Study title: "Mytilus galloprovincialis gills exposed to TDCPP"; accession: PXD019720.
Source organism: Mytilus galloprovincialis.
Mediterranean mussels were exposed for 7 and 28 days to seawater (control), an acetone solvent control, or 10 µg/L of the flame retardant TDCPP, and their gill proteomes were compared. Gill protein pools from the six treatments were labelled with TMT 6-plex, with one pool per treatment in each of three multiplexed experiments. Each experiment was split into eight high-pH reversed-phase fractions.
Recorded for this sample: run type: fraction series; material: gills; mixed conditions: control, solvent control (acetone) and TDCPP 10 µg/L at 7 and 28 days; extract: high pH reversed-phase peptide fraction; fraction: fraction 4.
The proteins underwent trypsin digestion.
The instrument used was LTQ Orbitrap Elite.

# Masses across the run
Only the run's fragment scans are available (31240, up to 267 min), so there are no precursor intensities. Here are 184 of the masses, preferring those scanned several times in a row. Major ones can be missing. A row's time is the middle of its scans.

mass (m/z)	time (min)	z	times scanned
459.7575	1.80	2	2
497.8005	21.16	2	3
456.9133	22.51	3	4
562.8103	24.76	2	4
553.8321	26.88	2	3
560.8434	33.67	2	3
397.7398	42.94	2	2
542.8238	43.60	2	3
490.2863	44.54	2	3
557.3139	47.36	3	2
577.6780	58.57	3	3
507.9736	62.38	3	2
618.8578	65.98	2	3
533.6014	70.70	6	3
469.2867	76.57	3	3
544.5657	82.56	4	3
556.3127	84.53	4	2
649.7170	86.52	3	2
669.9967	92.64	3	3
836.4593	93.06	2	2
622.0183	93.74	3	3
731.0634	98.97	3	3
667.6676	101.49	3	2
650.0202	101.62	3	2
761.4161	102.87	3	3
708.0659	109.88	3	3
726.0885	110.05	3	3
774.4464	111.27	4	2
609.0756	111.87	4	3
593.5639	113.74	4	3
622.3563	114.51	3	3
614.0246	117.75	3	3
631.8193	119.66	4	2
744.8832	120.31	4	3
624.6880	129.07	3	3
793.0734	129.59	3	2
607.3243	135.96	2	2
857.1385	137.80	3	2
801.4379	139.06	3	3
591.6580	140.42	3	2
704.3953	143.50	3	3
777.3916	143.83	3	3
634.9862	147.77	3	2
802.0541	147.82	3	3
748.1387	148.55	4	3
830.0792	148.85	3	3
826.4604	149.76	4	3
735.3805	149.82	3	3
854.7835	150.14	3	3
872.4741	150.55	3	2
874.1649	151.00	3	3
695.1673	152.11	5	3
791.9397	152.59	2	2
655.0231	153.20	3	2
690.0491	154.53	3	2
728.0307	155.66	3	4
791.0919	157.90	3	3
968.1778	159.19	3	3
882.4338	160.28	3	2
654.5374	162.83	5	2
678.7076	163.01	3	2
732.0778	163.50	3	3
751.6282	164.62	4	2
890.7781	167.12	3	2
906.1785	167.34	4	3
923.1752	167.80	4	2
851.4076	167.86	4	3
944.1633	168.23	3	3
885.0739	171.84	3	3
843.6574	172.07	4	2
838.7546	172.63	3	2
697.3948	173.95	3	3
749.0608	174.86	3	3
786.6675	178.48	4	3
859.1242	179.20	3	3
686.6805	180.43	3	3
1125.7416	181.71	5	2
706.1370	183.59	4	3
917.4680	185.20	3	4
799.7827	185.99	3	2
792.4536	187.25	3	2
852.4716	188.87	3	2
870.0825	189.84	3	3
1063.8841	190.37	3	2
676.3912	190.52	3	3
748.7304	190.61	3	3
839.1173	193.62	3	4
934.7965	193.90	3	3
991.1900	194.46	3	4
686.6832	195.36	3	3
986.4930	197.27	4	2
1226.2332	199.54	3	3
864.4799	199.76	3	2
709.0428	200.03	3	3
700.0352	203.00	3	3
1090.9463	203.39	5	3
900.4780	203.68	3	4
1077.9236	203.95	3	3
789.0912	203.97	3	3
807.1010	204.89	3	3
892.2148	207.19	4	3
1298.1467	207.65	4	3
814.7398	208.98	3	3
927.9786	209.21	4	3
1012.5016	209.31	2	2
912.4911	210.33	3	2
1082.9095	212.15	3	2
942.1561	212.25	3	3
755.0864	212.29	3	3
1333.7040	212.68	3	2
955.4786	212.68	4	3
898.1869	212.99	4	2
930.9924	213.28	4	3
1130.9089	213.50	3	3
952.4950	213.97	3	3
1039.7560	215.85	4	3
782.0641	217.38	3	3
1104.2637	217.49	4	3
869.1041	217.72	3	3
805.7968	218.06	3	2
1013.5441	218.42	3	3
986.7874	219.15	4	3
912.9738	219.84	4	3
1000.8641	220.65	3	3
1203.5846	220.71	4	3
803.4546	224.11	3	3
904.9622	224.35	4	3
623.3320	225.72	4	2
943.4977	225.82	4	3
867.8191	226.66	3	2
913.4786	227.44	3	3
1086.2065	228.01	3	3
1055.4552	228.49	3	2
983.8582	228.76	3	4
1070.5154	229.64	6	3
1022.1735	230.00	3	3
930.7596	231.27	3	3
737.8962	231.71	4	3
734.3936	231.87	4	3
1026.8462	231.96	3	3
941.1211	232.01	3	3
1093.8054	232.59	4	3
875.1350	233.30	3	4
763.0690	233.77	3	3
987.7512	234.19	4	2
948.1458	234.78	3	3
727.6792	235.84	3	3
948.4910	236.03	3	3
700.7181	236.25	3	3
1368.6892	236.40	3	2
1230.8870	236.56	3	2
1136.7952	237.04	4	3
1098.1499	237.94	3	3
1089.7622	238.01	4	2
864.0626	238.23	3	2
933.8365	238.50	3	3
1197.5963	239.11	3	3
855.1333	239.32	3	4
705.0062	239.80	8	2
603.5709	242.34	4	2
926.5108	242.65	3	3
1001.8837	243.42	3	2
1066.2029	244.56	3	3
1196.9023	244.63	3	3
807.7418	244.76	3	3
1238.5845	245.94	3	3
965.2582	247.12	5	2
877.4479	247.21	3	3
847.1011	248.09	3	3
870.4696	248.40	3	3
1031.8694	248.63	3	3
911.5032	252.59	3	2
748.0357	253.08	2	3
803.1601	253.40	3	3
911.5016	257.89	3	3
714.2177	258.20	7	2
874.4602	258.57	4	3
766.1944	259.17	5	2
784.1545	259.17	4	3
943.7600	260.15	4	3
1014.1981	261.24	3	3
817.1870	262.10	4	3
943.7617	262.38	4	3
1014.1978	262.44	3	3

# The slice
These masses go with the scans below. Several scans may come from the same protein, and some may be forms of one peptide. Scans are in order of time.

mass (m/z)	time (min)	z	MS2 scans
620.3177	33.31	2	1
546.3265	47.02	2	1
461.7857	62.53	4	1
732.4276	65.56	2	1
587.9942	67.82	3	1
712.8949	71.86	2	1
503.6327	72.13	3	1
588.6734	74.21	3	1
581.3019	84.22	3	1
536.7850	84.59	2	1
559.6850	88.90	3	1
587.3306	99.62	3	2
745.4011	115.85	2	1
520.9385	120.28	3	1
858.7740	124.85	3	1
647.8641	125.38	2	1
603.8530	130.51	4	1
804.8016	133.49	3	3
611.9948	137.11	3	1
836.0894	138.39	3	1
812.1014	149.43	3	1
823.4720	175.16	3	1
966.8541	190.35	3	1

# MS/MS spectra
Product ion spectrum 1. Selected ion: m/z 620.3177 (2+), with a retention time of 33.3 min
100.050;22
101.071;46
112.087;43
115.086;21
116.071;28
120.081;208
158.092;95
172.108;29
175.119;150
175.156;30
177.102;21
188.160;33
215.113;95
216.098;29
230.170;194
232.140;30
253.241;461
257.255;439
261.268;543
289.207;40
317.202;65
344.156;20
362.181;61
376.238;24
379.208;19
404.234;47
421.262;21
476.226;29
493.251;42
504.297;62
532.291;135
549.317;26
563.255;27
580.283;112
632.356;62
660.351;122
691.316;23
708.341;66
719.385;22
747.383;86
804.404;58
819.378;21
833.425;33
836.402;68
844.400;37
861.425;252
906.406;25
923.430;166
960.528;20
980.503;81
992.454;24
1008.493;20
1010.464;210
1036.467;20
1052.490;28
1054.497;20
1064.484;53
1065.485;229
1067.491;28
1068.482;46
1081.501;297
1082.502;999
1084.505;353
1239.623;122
Identified fragments: y1 (175.12), y2 (232.14), y3 (379.21), y5 (493.25), y6 (580.28), y7 (708.34), y8 (836.40), y9 (923.43), b1 (317.20), b2 (404.23), b3 (532.29), b4 (660.35), b5 (747.38), b6 (804.40), b7 (861.43), b8 (1008.49), y1-NH3 (158.09), y2-NH3 (215.11), y3-NH3 (362.18), y5-NH3 (476.23), y6-NH3 (563.26), y7-NH3 (691.32), y8-NH3 (819.38), y9-NH3 (906.41), b7-NH3 (844.40), a1 (289.21), a2 (376.24), a3 (504.30), a4 (632.36), a5 (719.39), a7 (833.43), a8 (980.50), p (1239.62), internal-SQQ (344.16), immonium Q (101.07), immonium R-NH3 (112.09), immonium F (120.08), whole tag (230.17)
Proposed sequence: (+229.16)-SSQQSGGFGR - confident
From: Adducin (MGAL_10B092214, A0A8B6HF54)

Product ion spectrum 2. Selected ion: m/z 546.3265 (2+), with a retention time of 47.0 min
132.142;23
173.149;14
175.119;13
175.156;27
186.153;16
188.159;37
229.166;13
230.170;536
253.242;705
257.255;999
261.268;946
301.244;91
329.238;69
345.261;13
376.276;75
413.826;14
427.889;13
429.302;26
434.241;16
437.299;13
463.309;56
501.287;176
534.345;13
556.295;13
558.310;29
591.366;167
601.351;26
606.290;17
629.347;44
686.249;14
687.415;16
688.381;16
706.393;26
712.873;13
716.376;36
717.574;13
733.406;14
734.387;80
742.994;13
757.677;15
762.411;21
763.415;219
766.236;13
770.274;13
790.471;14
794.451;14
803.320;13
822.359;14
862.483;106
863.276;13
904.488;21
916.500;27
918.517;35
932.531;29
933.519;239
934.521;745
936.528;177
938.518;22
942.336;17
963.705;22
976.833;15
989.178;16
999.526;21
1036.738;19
Identified fragments: y1 (376.28), y2 (463.31), y3 (534.35), y4 (591.37), y5 (706.39), y6 (763.42), b1 (329.24), b3 (501.29), b4 (558.31), b5 (629.35), b6 (716.38), y5-H2O (688.38), a1 (301.24), a5 (601.35), whole tag (230.17)
Proposed sequence: (+229.16)-VGDGASK(+229.16) - probable
From: Fibrinogen C-terminal domain-containing protein (MGAL_10B005797, A0A8B6E316)

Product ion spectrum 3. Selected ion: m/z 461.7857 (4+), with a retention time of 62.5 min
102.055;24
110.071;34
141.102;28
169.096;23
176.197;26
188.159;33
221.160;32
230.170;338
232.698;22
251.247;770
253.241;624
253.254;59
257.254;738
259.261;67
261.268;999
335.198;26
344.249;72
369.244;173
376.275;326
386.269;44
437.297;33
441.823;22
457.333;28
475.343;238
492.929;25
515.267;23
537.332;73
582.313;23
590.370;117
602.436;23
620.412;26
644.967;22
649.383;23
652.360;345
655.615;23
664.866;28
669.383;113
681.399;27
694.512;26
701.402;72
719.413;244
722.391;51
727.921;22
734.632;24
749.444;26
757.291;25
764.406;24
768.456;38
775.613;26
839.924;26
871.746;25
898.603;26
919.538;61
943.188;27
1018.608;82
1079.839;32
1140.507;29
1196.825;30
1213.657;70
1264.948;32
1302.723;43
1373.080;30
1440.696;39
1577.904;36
Identified fragments: y1 (376.28), y2 (475.34), y3 (590.37), y4 (719.41), y8^2 (681.40), b1 (386.27), b4 (669.38), b4^2 (335.20), b5 (768.46), y2-H2O (457.33), y4-H2O (701.40), b3-NH3 (537.33), b4-NH3 (652.36), immonium E (102.06), whole tag (230.17)
Proposed sequence: (+229.16)-RPADVK(+229.16)EDVK(+229.16) - confident
From: Adducin (MGAL_10B092214, A0A8B6HF54)

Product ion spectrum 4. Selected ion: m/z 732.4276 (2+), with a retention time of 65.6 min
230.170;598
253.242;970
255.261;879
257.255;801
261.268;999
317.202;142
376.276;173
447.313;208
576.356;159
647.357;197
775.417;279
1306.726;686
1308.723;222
Identified fragments: y1 (376.28), y2 (447.31), y3 (576.36), b1 (317.20), b4 (647.36), b5 (775.42), whole tag (230.17)
Proposed sequence: (+229.16)-STTQQLEAK(+229.16) - confident
From: Centriolar protein POC1 (MGAL_10B091390, A0A8B6GCW0)

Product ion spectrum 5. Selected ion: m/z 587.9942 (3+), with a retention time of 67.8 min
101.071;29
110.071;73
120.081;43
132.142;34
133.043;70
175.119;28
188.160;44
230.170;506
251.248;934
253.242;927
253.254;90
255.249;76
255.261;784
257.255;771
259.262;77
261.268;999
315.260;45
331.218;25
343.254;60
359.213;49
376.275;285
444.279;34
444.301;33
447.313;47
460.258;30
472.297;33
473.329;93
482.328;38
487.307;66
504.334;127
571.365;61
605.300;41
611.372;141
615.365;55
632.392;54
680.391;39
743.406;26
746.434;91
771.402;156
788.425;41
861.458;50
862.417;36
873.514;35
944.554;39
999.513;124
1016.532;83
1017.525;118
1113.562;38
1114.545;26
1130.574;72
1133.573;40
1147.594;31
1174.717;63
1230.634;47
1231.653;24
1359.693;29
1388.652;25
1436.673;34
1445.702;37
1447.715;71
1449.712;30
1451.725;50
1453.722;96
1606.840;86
Identified fragments: y1 (376.28), y2 (504.33), y3 (632.39), y4 (746.43), y5 (861.46), b1 (343.25), b4 (788.43), b6 (1016.53), b7 (1130.57), y2-NH3 (487.31), y3-NH3 (615.37), b2-NH3 (482.33), b3-NH3 (611.37), b4-NH3 (771.40), b6-NH3 (999.51), b7-NH3 (1113.56), a1 (315.26), immonium Q (101.07), immonium C(cam) (133.04), whole tag (230.17)
Proposed sequence: (+229.16)-LREC(+57.02)LDNQQK(+229.16) - confident
From: Centriolar protein POC1 (MGAL_10B091390, A0A8B6GCW0)

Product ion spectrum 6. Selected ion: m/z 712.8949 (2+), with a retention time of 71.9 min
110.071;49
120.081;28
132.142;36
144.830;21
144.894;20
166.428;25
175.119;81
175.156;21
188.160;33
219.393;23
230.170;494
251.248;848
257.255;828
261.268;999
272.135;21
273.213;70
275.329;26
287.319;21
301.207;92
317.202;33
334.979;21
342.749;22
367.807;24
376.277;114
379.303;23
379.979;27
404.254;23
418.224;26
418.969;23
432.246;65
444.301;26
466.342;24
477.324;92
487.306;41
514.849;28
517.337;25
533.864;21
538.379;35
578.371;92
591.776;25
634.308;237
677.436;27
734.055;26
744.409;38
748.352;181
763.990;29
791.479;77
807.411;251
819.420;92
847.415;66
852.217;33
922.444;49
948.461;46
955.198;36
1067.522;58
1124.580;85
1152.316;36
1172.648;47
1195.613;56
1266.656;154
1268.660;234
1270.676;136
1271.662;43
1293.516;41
Identified fragments: y1 (376.28), y2 (477.32), y3 (578.37), y4 (677.44), y5 (791.48), y8 (1124.58), b1 (301.21), b2 (432.25), b4 (634.31), b5 (748.35), b6 (847.42), b7 (948.46), a1 (273.21), a2 (404.25), a6 (819.42), whole tag (230.17)
Proposed sequence: (+229.16)-AMSDNVTTK(+229.16) - confident
From: Dynein heavy chain, axonemal (MGAL_10B017921, A0A8B6F8K2)

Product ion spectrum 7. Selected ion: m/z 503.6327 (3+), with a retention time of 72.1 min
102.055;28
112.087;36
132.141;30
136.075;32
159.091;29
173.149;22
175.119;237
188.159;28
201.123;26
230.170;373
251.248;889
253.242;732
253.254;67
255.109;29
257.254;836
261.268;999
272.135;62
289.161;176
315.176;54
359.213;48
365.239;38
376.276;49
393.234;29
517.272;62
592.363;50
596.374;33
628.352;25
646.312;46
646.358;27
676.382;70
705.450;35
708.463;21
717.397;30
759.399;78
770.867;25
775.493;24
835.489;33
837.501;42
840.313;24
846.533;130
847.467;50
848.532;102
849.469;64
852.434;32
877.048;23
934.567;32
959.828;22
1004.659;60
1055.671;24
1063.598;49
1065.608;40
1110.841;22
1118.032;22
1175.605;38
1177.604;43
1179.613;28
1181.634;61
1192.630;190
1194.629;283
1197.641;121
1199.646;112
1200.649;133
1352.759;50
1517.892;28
Identified fragments: y1 (175.12), y2 (289.16), y4 (517.27), y5 (646.31), y6 (759.40), b1 (393.23), y2-NH3 (272.14), a1 (365.24), immonium E (102.06), immonium R-NH3 (112.09), immonium Y (136.08), whole tag (230.17)
Proposed sequence: (+229.16)-YK(+229.16)IEVENR - probable
From: Adducin (MGAL_10B092214, A0A8B6HF54)

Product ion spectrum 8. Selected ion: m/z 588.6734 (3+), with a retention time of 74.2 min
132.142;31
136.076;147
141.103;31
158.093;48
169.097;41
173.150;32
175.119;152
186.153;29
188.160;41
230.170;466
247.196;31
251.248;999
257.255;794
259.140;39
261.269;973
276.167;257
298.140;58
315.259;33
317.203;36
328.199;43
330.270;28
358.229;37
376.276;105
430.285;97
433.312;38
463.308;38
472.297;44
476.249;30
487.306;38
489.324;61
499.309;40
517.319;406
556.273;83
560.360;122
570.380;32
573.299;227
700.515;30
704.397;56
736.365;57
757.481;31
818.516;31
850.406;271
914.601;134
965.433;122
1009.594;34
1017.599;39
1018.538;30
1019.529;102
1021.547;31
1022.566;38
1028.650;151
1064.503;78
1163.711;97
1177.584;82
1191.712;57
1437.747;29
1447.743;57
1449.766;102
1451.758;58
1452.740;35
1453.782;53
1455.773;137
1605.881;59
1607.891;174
Identified fragments: y1 (175.12), y2 (276.17), y4 (476.25), y5 (573.30), y6 (736.37), y7 (850.41), y8 (965.43), y9 (1064.50), y10 (1177.58), b2 (700.52), b4 (914.60), b5 (1028.65), b6 (1191.71), y1-NH3 (158.09), y2-NH3 (259.14), y5-NH3 (556.27), internal-PAE (298.14), immonium Y (136.08), whole tag (230.17)
Proposed sequence: (+229.16)-K(+229.16)IVDNYPAETR - confident
From: Uncharacterized protein (MGAL_10B078182, A0A8B6EXX3)

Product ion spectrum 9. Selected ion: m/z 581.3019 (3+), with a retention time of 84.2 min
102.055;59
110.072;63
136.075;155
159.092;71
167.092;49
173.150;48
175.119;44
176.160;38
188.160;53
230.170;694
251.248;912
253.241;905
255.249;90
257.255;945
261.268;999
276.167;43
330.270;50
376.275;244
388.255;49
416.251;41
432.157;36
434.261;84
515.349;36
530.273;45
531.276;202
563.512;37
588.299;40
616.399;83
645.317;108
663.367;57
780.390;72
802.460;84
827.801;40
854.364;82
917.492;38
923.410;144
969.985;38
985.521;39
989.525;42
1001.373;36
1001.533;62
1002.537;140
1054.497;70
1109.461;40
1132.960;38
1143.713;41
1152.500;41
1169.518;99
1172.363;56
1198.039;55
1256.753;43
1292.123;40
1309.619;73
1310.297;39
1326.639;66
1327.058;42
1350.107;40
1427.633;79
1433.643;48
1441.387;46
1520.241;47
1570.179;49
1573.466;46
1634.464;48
Identified fragments: y1 (376.28), y10 (1326.64), b1 (416.25), b2 (531.28), b3 (588.30), b4 (645.32), b6 (923.41), b8 (1109.46), y2-NH3 (515.35), y3-NH3 (616.40), y5-NH3 (802.46), y6-NH3 (917.49), y10-NH3 (1309.62), a1 (388.26), immonium E (102.06), immonium Y (136.08), immonium W (159.09), whole tag (230.17)
Proposed sequence: (+229.16)-WN(+0.98)GGYDGETRK(+229.16) - confident
From: Uncharacterized protein (MGAL_10B064534, A0A8B6EUQ5)

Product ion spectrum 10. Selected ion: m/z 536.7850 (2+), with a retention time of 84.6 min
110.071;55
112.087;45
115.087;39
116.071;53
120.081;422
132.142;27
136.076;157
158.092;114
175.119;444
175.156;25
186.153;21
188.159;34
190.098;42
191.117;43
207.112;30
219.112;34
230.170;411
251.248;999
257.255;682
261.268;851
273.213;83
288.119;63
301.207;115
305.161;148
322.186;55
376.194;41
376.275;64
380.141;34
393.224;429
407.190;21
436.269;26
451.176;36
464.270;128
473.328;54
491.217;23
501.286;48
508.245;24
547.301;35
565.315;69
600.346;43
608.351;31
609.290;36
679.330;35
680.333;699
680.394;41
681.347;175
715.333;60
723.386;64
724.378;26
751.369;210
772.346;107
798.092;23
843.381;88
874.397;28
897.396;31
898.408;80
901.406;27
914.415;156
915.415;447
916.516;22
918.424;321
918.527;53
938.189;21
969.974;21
Identified fragments: y1 (175.12), y2 (322.19), y3 (393.22), y4 (508.25), y5 (609.29), b1 (301.21), b2 (464.27), b3 (565.32), b4 (680.33), b5 (751.37), y1-NH3 (158.09), y2-NH3 (305.16), y3-NH3 (376.19), y4-NH3 (491.22), b3-H2O (547.30), a1 (273.21), a2 (436.27), a5 (723.39), internal-TDA (288.12), internal-YTD (380.14), immonium R-NH3 (112.09), immonium F (120.08), immonium Y (136.08), whole tag (230.17)
Proposed sequence: (+229.16)-AYTDAFR - confident
From: EF-hand domain-containing protein (MGAL_10B009292, A0A8B6FWE6)

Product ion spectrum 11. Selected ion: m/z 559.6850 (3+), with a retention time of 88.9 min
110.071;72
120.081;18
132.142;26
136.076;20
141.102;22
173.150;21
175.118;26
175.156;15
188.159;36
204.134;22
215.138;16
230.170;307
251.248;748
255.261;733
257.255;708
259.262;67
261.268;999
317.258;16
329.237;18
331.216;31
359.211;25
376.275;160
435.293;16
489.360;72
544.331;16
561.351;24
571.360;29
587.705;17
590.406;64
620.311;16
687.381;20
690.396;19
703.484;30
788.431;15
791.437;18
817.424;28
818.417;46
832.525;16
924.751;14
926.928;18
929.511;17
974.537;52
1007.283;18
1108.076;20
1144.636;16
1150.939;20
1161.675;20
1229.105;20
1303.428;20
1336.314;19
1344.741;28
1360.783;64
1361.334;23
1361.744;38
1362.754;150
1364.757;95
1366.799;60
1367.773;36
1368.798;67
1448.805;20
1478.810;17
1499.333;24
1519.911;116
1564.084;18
Identified fragments: y1 (376.28), y2 (489.36), y3 (590.41), y4 (703.48), y5 (832.53), b1 (359.21), b4 (974.54), b5^2 (544.33), a1 (331.22), whole tag (230.17)
Proposed sequence: (+229.16)-EK(+229.16)EEITLK(+229.16) - probable
From: Translocation protein SEC63 (MGAL_10B074798, A0A8B6FRU4)

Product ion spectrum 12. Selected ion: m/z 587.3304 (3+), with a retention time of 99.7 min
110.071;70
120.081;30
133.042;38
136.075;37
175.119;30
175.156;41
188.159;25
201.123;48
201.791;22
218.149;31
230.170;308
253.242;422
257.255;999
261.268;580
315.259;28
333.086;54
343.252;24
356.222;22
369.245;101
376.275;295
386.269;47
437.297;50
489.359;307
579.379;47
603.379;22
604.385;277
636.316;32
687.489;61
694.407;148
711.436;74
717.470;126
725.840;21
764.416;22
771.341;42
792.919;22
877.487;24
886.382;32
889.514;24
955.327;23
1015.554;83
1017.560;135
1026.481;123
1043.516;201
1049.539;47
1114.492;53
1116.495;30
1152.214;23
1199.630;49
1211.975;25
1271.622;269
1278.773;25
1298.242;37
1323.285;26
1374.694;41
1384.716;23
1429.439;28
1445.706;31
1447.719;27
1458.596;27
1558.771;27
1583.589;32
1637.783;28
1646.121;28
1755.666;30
Identified fragments: y1 (376.28), y2 (489.36), y3 (604.39), y4 (717.47), y6 (889.51), y7 (1049.54), y10 (1374.69), b1 (386.27), b4 (711.44), b4^2 (356.22), b7 (1043.52), b9 (1271.62), b9^2 (636.32), b10 (1384.72), b3-NH3 (579.38), b4-NH3 (694.41), b7-NH3 (1026.48), internal-DC(+57.02)G (333.09), immonium C(cam) (133.04), whole tag (230.17)
Proposed sequence: (+229.16)-RPLDC(+57.02)GDIDIK(+229.16) - confident
From: Fibrinogen C-terminal domain-containing protein (MGAL_10B005797, A0A8B6E316)

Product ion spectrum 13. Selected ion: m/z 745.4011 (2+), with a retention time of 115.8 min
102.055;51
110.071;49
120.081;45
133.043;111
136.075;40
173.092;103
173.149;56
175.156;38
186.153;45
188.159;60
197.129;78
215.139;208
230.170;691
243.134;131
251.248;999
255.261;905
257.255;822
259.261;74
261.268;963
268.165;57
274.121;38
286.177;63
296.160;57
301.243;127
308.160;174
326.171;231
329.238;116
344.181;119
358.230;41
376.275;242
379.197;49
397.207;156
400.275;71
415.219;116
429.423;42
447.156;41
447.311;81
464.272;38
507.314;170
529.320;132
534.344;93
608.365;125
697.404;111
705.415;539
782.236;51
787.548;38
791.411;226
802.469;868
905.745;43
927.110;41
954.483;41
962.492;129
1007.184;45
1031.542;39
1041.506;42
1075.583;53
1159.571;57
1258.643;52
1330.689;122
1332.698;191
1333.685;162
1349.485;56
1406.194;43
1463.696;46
Identified fragments: y1 (376.28), y2 (507.31), y3 (608.37), y4 (705.42), y5 (802.47), y6 (962.49), y7 (1075.58), b2 (243.13), b3 (344.18), b4 (415.22), b3-H2O (326.17), b4-H2O (397.21), a1 (102.06), a2 (215.14), internal-ITA-H2O (268.17), internal-ITA (286.18), internal-PPT (296.16), immonium C(cam) (133.04), whole tag (230.17)
Proposed sequence: EITALC(+57.02)PPTMK(+229.16) - confident
From: a variant or close relative of Actin (MGAL_10B092169A, A0A8B6GYR0)

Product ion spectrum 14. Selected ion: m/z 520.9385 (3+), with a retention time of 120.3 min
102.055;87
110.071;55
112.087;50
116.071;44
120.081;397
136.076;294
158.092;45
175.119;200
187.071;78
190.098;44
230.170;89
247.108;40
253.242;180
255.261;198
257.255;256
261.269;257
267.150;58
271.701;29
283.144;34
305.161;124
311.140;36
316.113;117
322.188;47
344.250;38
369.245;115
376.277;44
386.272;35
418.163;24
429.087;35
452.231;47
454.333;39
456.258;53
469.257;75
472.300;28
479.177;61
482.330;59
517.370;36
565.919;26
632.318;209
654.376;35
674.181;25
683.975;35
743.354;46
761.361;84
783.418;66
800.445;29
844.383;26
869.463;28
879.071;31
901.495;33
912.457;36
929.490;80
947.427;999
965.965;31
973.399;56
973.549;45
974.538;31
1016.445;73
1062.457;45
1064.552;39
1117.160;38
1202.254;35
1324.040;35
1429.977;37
Identified fragments: y1 (175.12), y2 (322.19), y3 (469.26), y4 (632.32), y5 (761.36), y7 (947.43), y8 (1062.46), b1 (386.27), b5 (800.45), b6 (929.49), y1-NH3 (158.09), y2-NH3 (305.16), y3-NH3 (452.23), y5-H2O (743.35), b2-NH3 (482.33), b4-NH3 (654.38), b5-NH3 (783.42), b6-NH3 (912.46), a6 (901.50), internal-GE (187.07), internal-YF-CO (283.14), internal-YF (311.14), internal-GEE (316.11), internal-GEEY (479.18), immonium E (102.06), immonium R-NH3 (112.09), immonium F (120.08), immonium Y (136.08), whole tag (230.17)
Proposed sequence: (+229.16)-RLN(+0.98)GEEYFFR - confident
From: Fibrinogen C-terminal domain-containing protein (MGAL_10B005797, A0A8B6E316)

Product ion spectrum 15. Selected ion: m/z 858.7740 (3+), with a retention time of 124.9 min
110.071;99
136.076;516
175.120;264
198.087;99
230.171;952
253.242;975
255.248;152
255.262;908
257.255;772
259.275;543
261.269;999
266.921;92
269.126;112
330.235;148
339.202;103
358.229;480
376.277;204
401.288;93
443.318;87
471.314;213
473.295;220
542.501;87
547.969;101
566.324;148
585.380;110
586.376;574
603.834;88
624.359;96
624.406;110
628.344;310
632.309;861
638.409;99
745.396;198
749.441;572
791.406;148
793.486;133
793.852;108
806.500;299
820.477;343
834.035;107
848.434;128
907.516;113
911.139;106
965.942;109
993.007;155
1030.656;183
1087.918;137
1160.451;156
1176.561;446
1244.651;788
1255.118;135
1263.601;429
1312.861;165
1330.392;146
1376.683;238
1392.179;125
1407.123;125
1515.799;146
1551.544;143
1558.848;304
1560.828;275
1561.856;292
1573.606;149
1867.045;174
Identified fragments: y1 (175.12), y6 (628.34), y7 (791.41), b2 (473.30), b3 (586.38), b4 (749.44), b5 (820.48), b9^2 (624.36), y12-CH4SO (1176.56), y13-CH4SO (1263.60), y14-CH4SO (1376.68), immonium Y (136.08), whole tag (230.17)
Proposed sequence: K(+229.16)DLYANTVLSGGSTM(+15.99)YPGIADR - likely
From: Actin (MGAL_10B092169A, A0A8B6GYR0), if the peptide is right

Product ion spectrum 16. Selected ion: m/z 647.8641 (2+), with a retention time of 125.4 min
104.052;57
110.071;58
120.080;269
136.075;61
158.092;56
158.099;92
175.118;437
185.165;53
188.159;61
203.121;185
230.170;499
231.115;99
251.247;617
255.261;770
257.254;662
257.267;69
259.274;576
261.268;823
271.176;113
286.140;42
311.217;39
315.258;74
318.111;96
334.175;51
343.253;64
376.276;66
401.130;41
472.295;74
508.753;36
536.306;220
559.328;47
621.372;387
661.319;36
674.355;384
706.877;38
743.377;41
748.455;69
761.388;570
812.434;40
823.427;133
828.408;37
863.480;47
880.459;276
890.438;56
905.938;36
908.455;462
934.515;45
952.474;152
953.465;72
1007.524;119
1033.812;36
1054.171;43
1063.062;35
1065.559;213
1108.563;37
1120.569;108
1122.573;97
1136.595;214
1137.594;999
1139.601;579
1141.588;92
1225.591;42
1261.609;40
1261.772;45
Identified fragments: y1 (175.12), y5 (621.37), y7 (823.43), y8 (952.47), b1 (343.25), b2 (472.30), b3 (559.33), b4 (674.36), b5 (761.39), b6 (908.46), b7 (1007.52), y1-NH3 (158.09), y2-NH3 (271.18), b5-H2O (743.38), b6-H2O (890.44), a1 (315.26), a6 (880.46), internal-SFV (334.18), immonium F (120.08), whole tag (230.17)
Proposed sequence: (+229.16)-LESDSFVIR - confident
From: Uncharacterized protein (MGAL_10B091645, A0A8B6GPV5)

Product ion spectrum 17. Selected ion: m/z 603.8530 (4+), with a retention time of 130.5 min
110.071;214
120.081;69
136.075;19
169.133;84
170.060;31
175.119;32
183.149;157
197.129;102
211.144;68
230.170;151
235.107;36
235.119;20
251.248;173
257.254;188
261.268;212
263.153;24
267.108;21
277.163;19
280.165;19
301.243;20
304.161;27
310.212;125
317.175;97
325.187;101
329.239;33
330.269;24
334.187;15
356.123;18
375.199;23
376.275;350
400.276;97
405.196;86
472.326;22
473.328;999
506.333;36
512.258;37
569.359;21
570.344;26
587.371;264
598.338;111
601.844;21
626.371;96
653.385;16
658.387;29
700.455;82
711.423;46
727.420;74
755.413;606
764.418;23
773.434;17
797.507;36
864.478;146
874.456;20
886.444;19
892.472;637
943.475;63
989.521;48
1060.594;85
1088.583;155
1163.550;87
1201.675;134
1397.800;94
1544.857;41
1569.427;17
Identified fragments: y1 (376.28), y2 (473.33), y3 (587.37), y4 (700.46), y5 (797.51), b1 (329.24), b2 (400.28), b4 (626.37), b5 (755.41), b6 (892.47), b7 (989.52), b8 (1088.58), b9 (1201.68), b12 (1544.86), y3-H2O (569.36), y3-NH3 (570.34), b6-H2O (874.46), b11-H2O (1397.80), a1 (301.24), a5 (727.42), a6 (864.48), a8 (1060.59), internal-PV-CO (169.13), internal-PL-CO (183.15), internal-PV (197.13), internal-PL (211.14), internal-HP (235.12), internal-EH (267.11), internal-PVL (310.21), internal-PLN (325.19), internal-HPV (334.19), internal-PVLLTE (653.39), immonium H (110.07), whole tag (230.17)
Proposed sequence: (+229.16)-VAPEEHPVLLTEAPLNPK(+229.16) - confident
From: Actin (MGAL_10B092169A, A0A8B6GYR0)

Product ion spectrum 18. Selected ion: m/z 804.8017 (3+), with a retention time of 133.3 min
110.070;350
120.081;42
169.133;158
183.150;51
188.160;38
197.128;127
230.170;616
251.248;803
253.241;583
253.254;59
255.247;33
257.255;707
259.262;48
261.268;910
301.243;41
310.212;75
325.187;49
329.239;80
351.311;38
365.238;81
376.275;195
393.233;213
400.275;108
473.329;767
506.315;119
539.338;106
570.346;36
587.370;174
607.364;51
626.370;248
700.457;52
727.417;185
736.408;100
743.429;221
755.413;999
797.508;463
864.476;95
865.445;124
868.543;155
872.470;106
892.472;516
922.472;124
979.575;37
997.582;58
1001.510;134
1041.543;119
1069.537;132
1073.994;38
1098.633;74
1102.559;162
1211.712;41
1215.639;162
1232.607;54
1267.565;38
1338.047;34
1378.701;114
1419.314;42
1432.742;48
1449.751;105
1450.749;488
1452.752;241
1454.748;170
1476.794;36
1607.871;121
Same neutral mass as scan 17, in a different charge state, but 3 min later. Shared peaks include that scan's b4, b5, b6, y1, y2, y3, y4 and y5.
Identified fragments: y1 (376.28), y2 (473.33), y3 (587.37), y4 (700.46), y5 (797.51), y6 (868.54), y7 (997.58), y8 (1098.63), y9 (1211.71), b1 (329.24), b2 (400.28), b4 (626.37), b5 (755.41), b6 (892.47), y3-NH3 (570.35), y7-H2O (979.58), a1 (301.24), a5 (727.42), a6 (864.48), internal-PVL (310.21), internal-PLN (325.19), immonium H (110.07), whole tag (230.17)
Proposed sequence: (+229.16)-VAPEEHPVLLTEAPLNPK(+229.16) - confident
From: Actin (MGAL_10B092169A, A0A8B6GYR0)

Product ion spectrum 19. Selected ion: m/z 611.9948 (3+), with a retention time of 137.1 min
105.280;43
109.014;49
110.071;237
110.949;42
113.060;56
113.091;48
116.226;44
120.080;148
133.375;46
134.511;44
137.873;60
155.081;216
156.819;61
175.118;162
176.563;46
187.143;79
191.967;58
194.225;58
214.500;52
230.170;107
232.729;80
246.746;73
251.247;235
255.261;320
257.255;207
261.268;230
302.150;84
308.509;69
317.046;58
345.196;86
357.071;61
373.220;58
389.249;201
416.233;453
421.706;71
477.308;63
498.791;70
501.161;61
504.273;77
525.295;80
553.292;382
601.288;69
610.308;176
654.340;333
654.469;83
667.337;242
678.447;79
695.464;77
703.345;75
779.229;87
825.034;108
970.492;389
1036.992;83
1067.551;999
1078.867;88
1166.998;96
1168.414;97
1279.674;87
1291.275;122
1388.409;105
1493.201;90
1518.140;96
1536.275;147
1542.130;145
Identified fragments: y1 (175.12), y3 (389.25), y4 (504.27), y5 (667.34), y8 (970.49), y9 (1067.55), b2 (416.23), b3 (553.29), b4 (654.34), a3 (525.30), internal-PG (155.08), internal-PGF (302.15), immonium H (110.07), immonium F (120.08), whole tag (230.17)
Proposed sequence: (+229.16)-ADHTLPGFVYDTIR - confident
From: Programmed cell death protein 10 (MGAL_10B022783, A0A8B6FQT3)

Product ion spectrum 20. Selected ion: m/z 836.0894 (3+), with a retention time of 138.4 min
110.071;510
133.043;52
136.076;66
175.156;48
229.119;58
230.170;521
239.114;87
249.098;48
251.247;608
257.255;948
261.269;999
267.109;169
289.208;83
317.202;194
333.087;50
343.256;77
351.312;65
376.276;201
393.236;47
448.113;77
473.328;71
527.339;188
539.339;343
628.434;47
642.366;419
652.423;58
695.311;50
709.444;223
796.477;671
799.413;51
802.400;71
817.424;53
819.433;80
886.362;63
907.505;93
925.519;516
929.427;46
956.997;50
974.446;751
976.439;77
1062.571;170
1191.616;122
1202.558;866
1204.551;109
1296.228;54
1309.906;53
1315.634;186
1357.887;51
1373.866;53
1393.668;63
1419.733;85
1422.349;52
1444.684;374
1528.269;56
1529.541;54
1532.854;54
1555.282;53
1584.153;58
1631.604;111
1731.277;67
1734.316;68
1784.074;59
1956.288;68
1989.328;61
Identified fragments: y1 (376.28), y2 (539.34), y3 (652.42), y4 (709.44), y5 (796.48), y6 (925.52), y7 (1062.57), y8 (1191.62), y10 (1419.73), b1 (317.20), b3 (527.34), b4 (642.37), b5 (802.40), b7 (974.45), b9 (1202.56), b10 (1315.63), b11 (1444.68), y6-H2O (907.51), a1 (289.21), internal-LD (229.12), internal-EH-CO (239.11), internal-EH-H2O (249.10), internal-EH (267.11), internal-DC(+57.02)G (333.09), internal-DC(+57.02)GD (448.11), immonium H (110.07), immonium C(cam) (133.04), immonium Y (136.08), whole tag (230.17)
Proposed sequence: (+229.16)-SPLDC(+57.02)GDIDIEHESGIYK(+229.16) - confident
From: Fibrinogen C-terminal domain-containing protein (MGAL_10B005797, A0A8B6E316)

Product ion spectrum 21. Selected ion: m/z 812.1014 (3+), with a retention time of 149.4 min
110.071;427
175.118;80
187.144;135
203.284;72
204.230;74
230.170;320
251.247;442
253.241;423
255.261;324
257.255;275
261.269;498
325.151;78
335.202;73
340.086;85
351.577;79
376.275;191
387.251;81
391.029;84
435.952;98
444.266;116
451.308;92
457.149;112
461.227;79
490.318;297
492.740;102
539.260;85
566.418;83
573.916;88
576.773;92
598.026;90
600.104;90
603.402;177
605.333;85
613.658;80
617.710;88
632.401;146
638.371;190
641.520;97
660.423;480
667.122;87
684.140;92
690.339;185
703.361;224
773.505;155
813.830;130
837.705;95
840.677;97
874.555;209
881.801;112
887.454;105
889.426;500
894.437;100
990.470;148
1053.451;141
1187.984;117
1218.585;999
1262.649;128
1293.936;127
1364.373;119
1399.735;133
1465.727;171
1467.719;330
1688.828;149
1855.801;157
Identified fragments: y1 (376.28), y2 (490.32), y3 (603.40), y4 (660.42), y5 (773.51), y6 (874.56), b2 (444.27), b4 (703.36), b6 (889.43), b7 (990.47), b9 (1218.59), whole tag (230.17)
Proposed sequence: (+229.16)-VDMQGETIDPGSTTLGINK(+229.16) - confident
From: Adducin (MGAL_10B092214, A0A8B6HF54)

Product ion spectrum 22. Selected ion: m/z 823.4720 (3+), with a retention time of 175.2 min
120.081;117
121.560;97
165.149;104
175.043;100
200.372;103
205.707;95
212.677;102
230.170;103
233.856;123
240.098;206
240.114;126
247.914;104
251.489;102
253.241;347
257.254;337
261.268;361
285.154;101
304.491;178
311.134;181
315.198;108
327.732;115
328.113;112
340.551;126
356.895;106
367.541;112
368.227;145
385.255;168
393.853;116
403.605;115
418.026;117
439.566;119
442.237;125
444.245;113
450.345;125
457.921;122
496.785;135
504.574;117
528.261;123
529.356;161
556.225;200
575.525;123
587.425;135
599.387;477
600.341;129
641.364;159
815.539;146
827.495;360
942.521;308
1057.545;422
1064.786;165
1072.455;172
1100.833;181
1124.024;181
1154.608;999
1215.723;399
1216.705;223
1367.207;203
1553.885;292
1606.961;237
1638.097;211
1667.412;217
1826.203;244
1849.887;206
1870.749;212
Identified fragments: y3 (385.26), y5 (599.39), y7 (827.50), y8 (942.52), y9 (1057.55), y10 (1154.61), b1 (587.43), b3 (815.54), b7 (1215.72), y3-NH3 (368.23), internal-PDD (328.11), internal-PDDLD (556.23), whole tag (230.17)
Proposed sequence: (+229.16)-K(+229.16)LDVSVDVPDDLDLTPLR - confident
From: Ubiquitin carboxyl-terminal hydrolase (MGAL_10B002486, A0A8B6DLY5)

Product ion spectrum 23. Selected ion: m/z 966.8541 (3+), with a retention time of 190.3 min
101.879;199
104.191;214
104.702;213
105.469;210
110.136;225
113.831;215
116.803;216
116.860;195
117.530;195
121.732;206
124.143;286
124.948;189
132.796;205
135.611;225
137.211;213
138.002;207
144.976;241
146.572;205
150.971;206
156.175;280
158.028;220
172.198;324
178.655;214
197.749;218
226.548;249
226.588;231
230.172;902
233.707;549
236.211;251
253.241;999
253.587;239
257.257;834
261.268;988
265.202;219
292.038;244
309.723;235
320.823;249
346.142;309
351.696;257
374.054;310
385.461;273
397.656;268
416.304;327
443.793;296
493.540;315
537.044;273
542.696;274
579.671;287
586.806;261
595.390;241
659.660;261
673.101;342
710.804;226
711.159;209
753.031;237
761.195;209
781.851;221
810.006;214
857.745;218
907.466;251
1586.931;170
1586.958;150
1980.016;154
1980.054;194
Identified fragments: none
Proposed sequence: no peptide assigned

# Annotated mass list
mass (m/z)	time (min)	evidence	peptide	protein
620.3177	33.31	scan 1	(+229.16)-SSQQSGGFGR	Adducin (A0A8B6HF54)
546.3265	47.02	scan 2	(+229.16)-VGDGASK(+229.16)	Fibrinogen C-terminal domain-containing protein (A0A8B6E316)
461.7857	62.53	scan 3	(+229.16)-RPADVK(+229.16)EDVK(+229.16)	Adducin (A0A8B6HF54)
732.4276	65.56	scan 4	(+229.16)-STTQQLEAK(+229.16)	Centriolar protein POC1 (A0A8B6GCW0)
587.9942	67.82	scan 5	(+229.16)-LREC(+57.02)LDNQQK(+229.16)	Centriolar protein POC1 (A0A8B6GCW0)
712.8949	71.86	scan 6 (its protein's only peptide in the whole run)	(+229.16)-AMSDNVTTK(+229.16)	Dynein heavy chain, axonemal (A0A8B6F8K2) (rests on one peptide)
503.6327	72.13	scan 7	(+229.16)-YK(+229.16)IEVENR	Adducin (A0A8B6HF54)
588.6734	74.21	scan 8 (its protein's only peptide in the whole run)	(+229.16)-K(+229.16)IVDNYPAETR	Uncharacterized protein (A0A8B6EXX3) (rests on one peptide)
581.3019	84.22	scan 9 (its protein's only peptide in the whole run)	(+229.16)-WN(+0.98)GGYDGETRK(+229.16)	Uncharacterized protein (A0A8B6EUQ5) (rests on one peptide)
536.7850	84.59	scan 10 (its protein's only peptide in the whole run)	(+229.16)-AYTDAFR	EF-hand domain-containing protein (A0A8B6FWE6) (rests on one peptide)
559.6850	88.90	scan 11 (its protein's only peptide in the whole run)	(+229.16)-EK(+229.16)EEITLK(+229.16)	Translocation protein SEC63 (A0A8B6FRU4) (rests on one peptide)
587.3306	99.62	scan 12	(+229.16)-RPLDC(+57.02)GDIDIK(+229.16)	Fibrinogen C-terminal domain-containing protein (A0A8B6E316)
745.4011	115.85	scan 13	EITALC(+57.02)PPTMK(+229.16)	a variant or close relative of Actin (A0A8B6GYR0)
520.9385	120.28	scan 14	(+229.16)-RLN(+0.98)GEEYFFR	Fibrinogen C-terminal domain-containing protein (A0A8B6E316)
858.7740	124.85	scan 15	K(+229.16)DLYANTVLSGGSTM(+15.99)YPGIADR (uncertain)	Actin (A0A8B6GYR0), if the peptide is right
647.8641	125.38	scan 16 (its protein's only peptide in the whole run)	(+229.16)-LESDSFVIR	Uncharacterized protein (A0A8B6GPV5) (rests on one peptide)
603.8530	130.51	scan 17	(+229.16)-VAPEEHPVLLTEAPLNPK(+229.16)	Actin (A0A8B6GYR0)
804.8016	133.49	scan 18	(+229.16)-VAPEEHPVLLTEAPLNPK(+229.16)	Actin (A0A8B6GYR0)
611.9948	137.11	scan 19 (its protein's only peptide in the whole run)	(+229.16)-ADHTLPGFVYDTIR	Programmed cell death protein 10 (A0A8B6FQT3) (rests on one peptide)
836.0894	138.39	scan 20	(+229.16)-SPLDC(+57.02)GDIDIEHESGIYK(+229.16)	Fibrinogen C-terminal domain-containing protein (A0A8B6E316)
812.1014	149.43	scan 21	(+229.16)-VDMQGETIDPGSTTLGINK(+229.16)	Adducin (A0A8B6HF54)
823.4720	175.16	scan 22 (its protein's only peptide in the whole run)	(+229.16)-K(+229.16)LDVSVDVPDDLDLTPLR	Ubiquitin carboxyl-terminal hydrolase (A0A8B6DLY5) (rests on one peptide)
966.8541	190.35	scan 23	no label	-

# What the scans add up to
- Scans 1, 3, 7 and 21: 4 peptides of Adducin (MGAL_10B092214, A0A8B6HF54). These scans cover residues 33-42, 96-105, 186-204 and 796-803 of its 956 residues.
- Scans 2, 12, 14 and 20: 4 peptides of Fibrinogen C-terminal domain-containing protein (MGAL_10B005797, A0A8B6E316). These scans cover residues 25-35, 76-85, 276-293 and 388-394 of its 444 residues.
- Scans 4 and 5: 2 peptides of Centriolar protein POC1 (MGAL_10B091390, A0A8B6GCW0). These scans cover residues 409-417 and 455-464 of its 473 residues.
- Scans 13, 17 and 18: 2 peptides of Actin (MGAL_10B092169A, A0A8B6GYR0) or of its close relatives. Scan 15 may belong here too.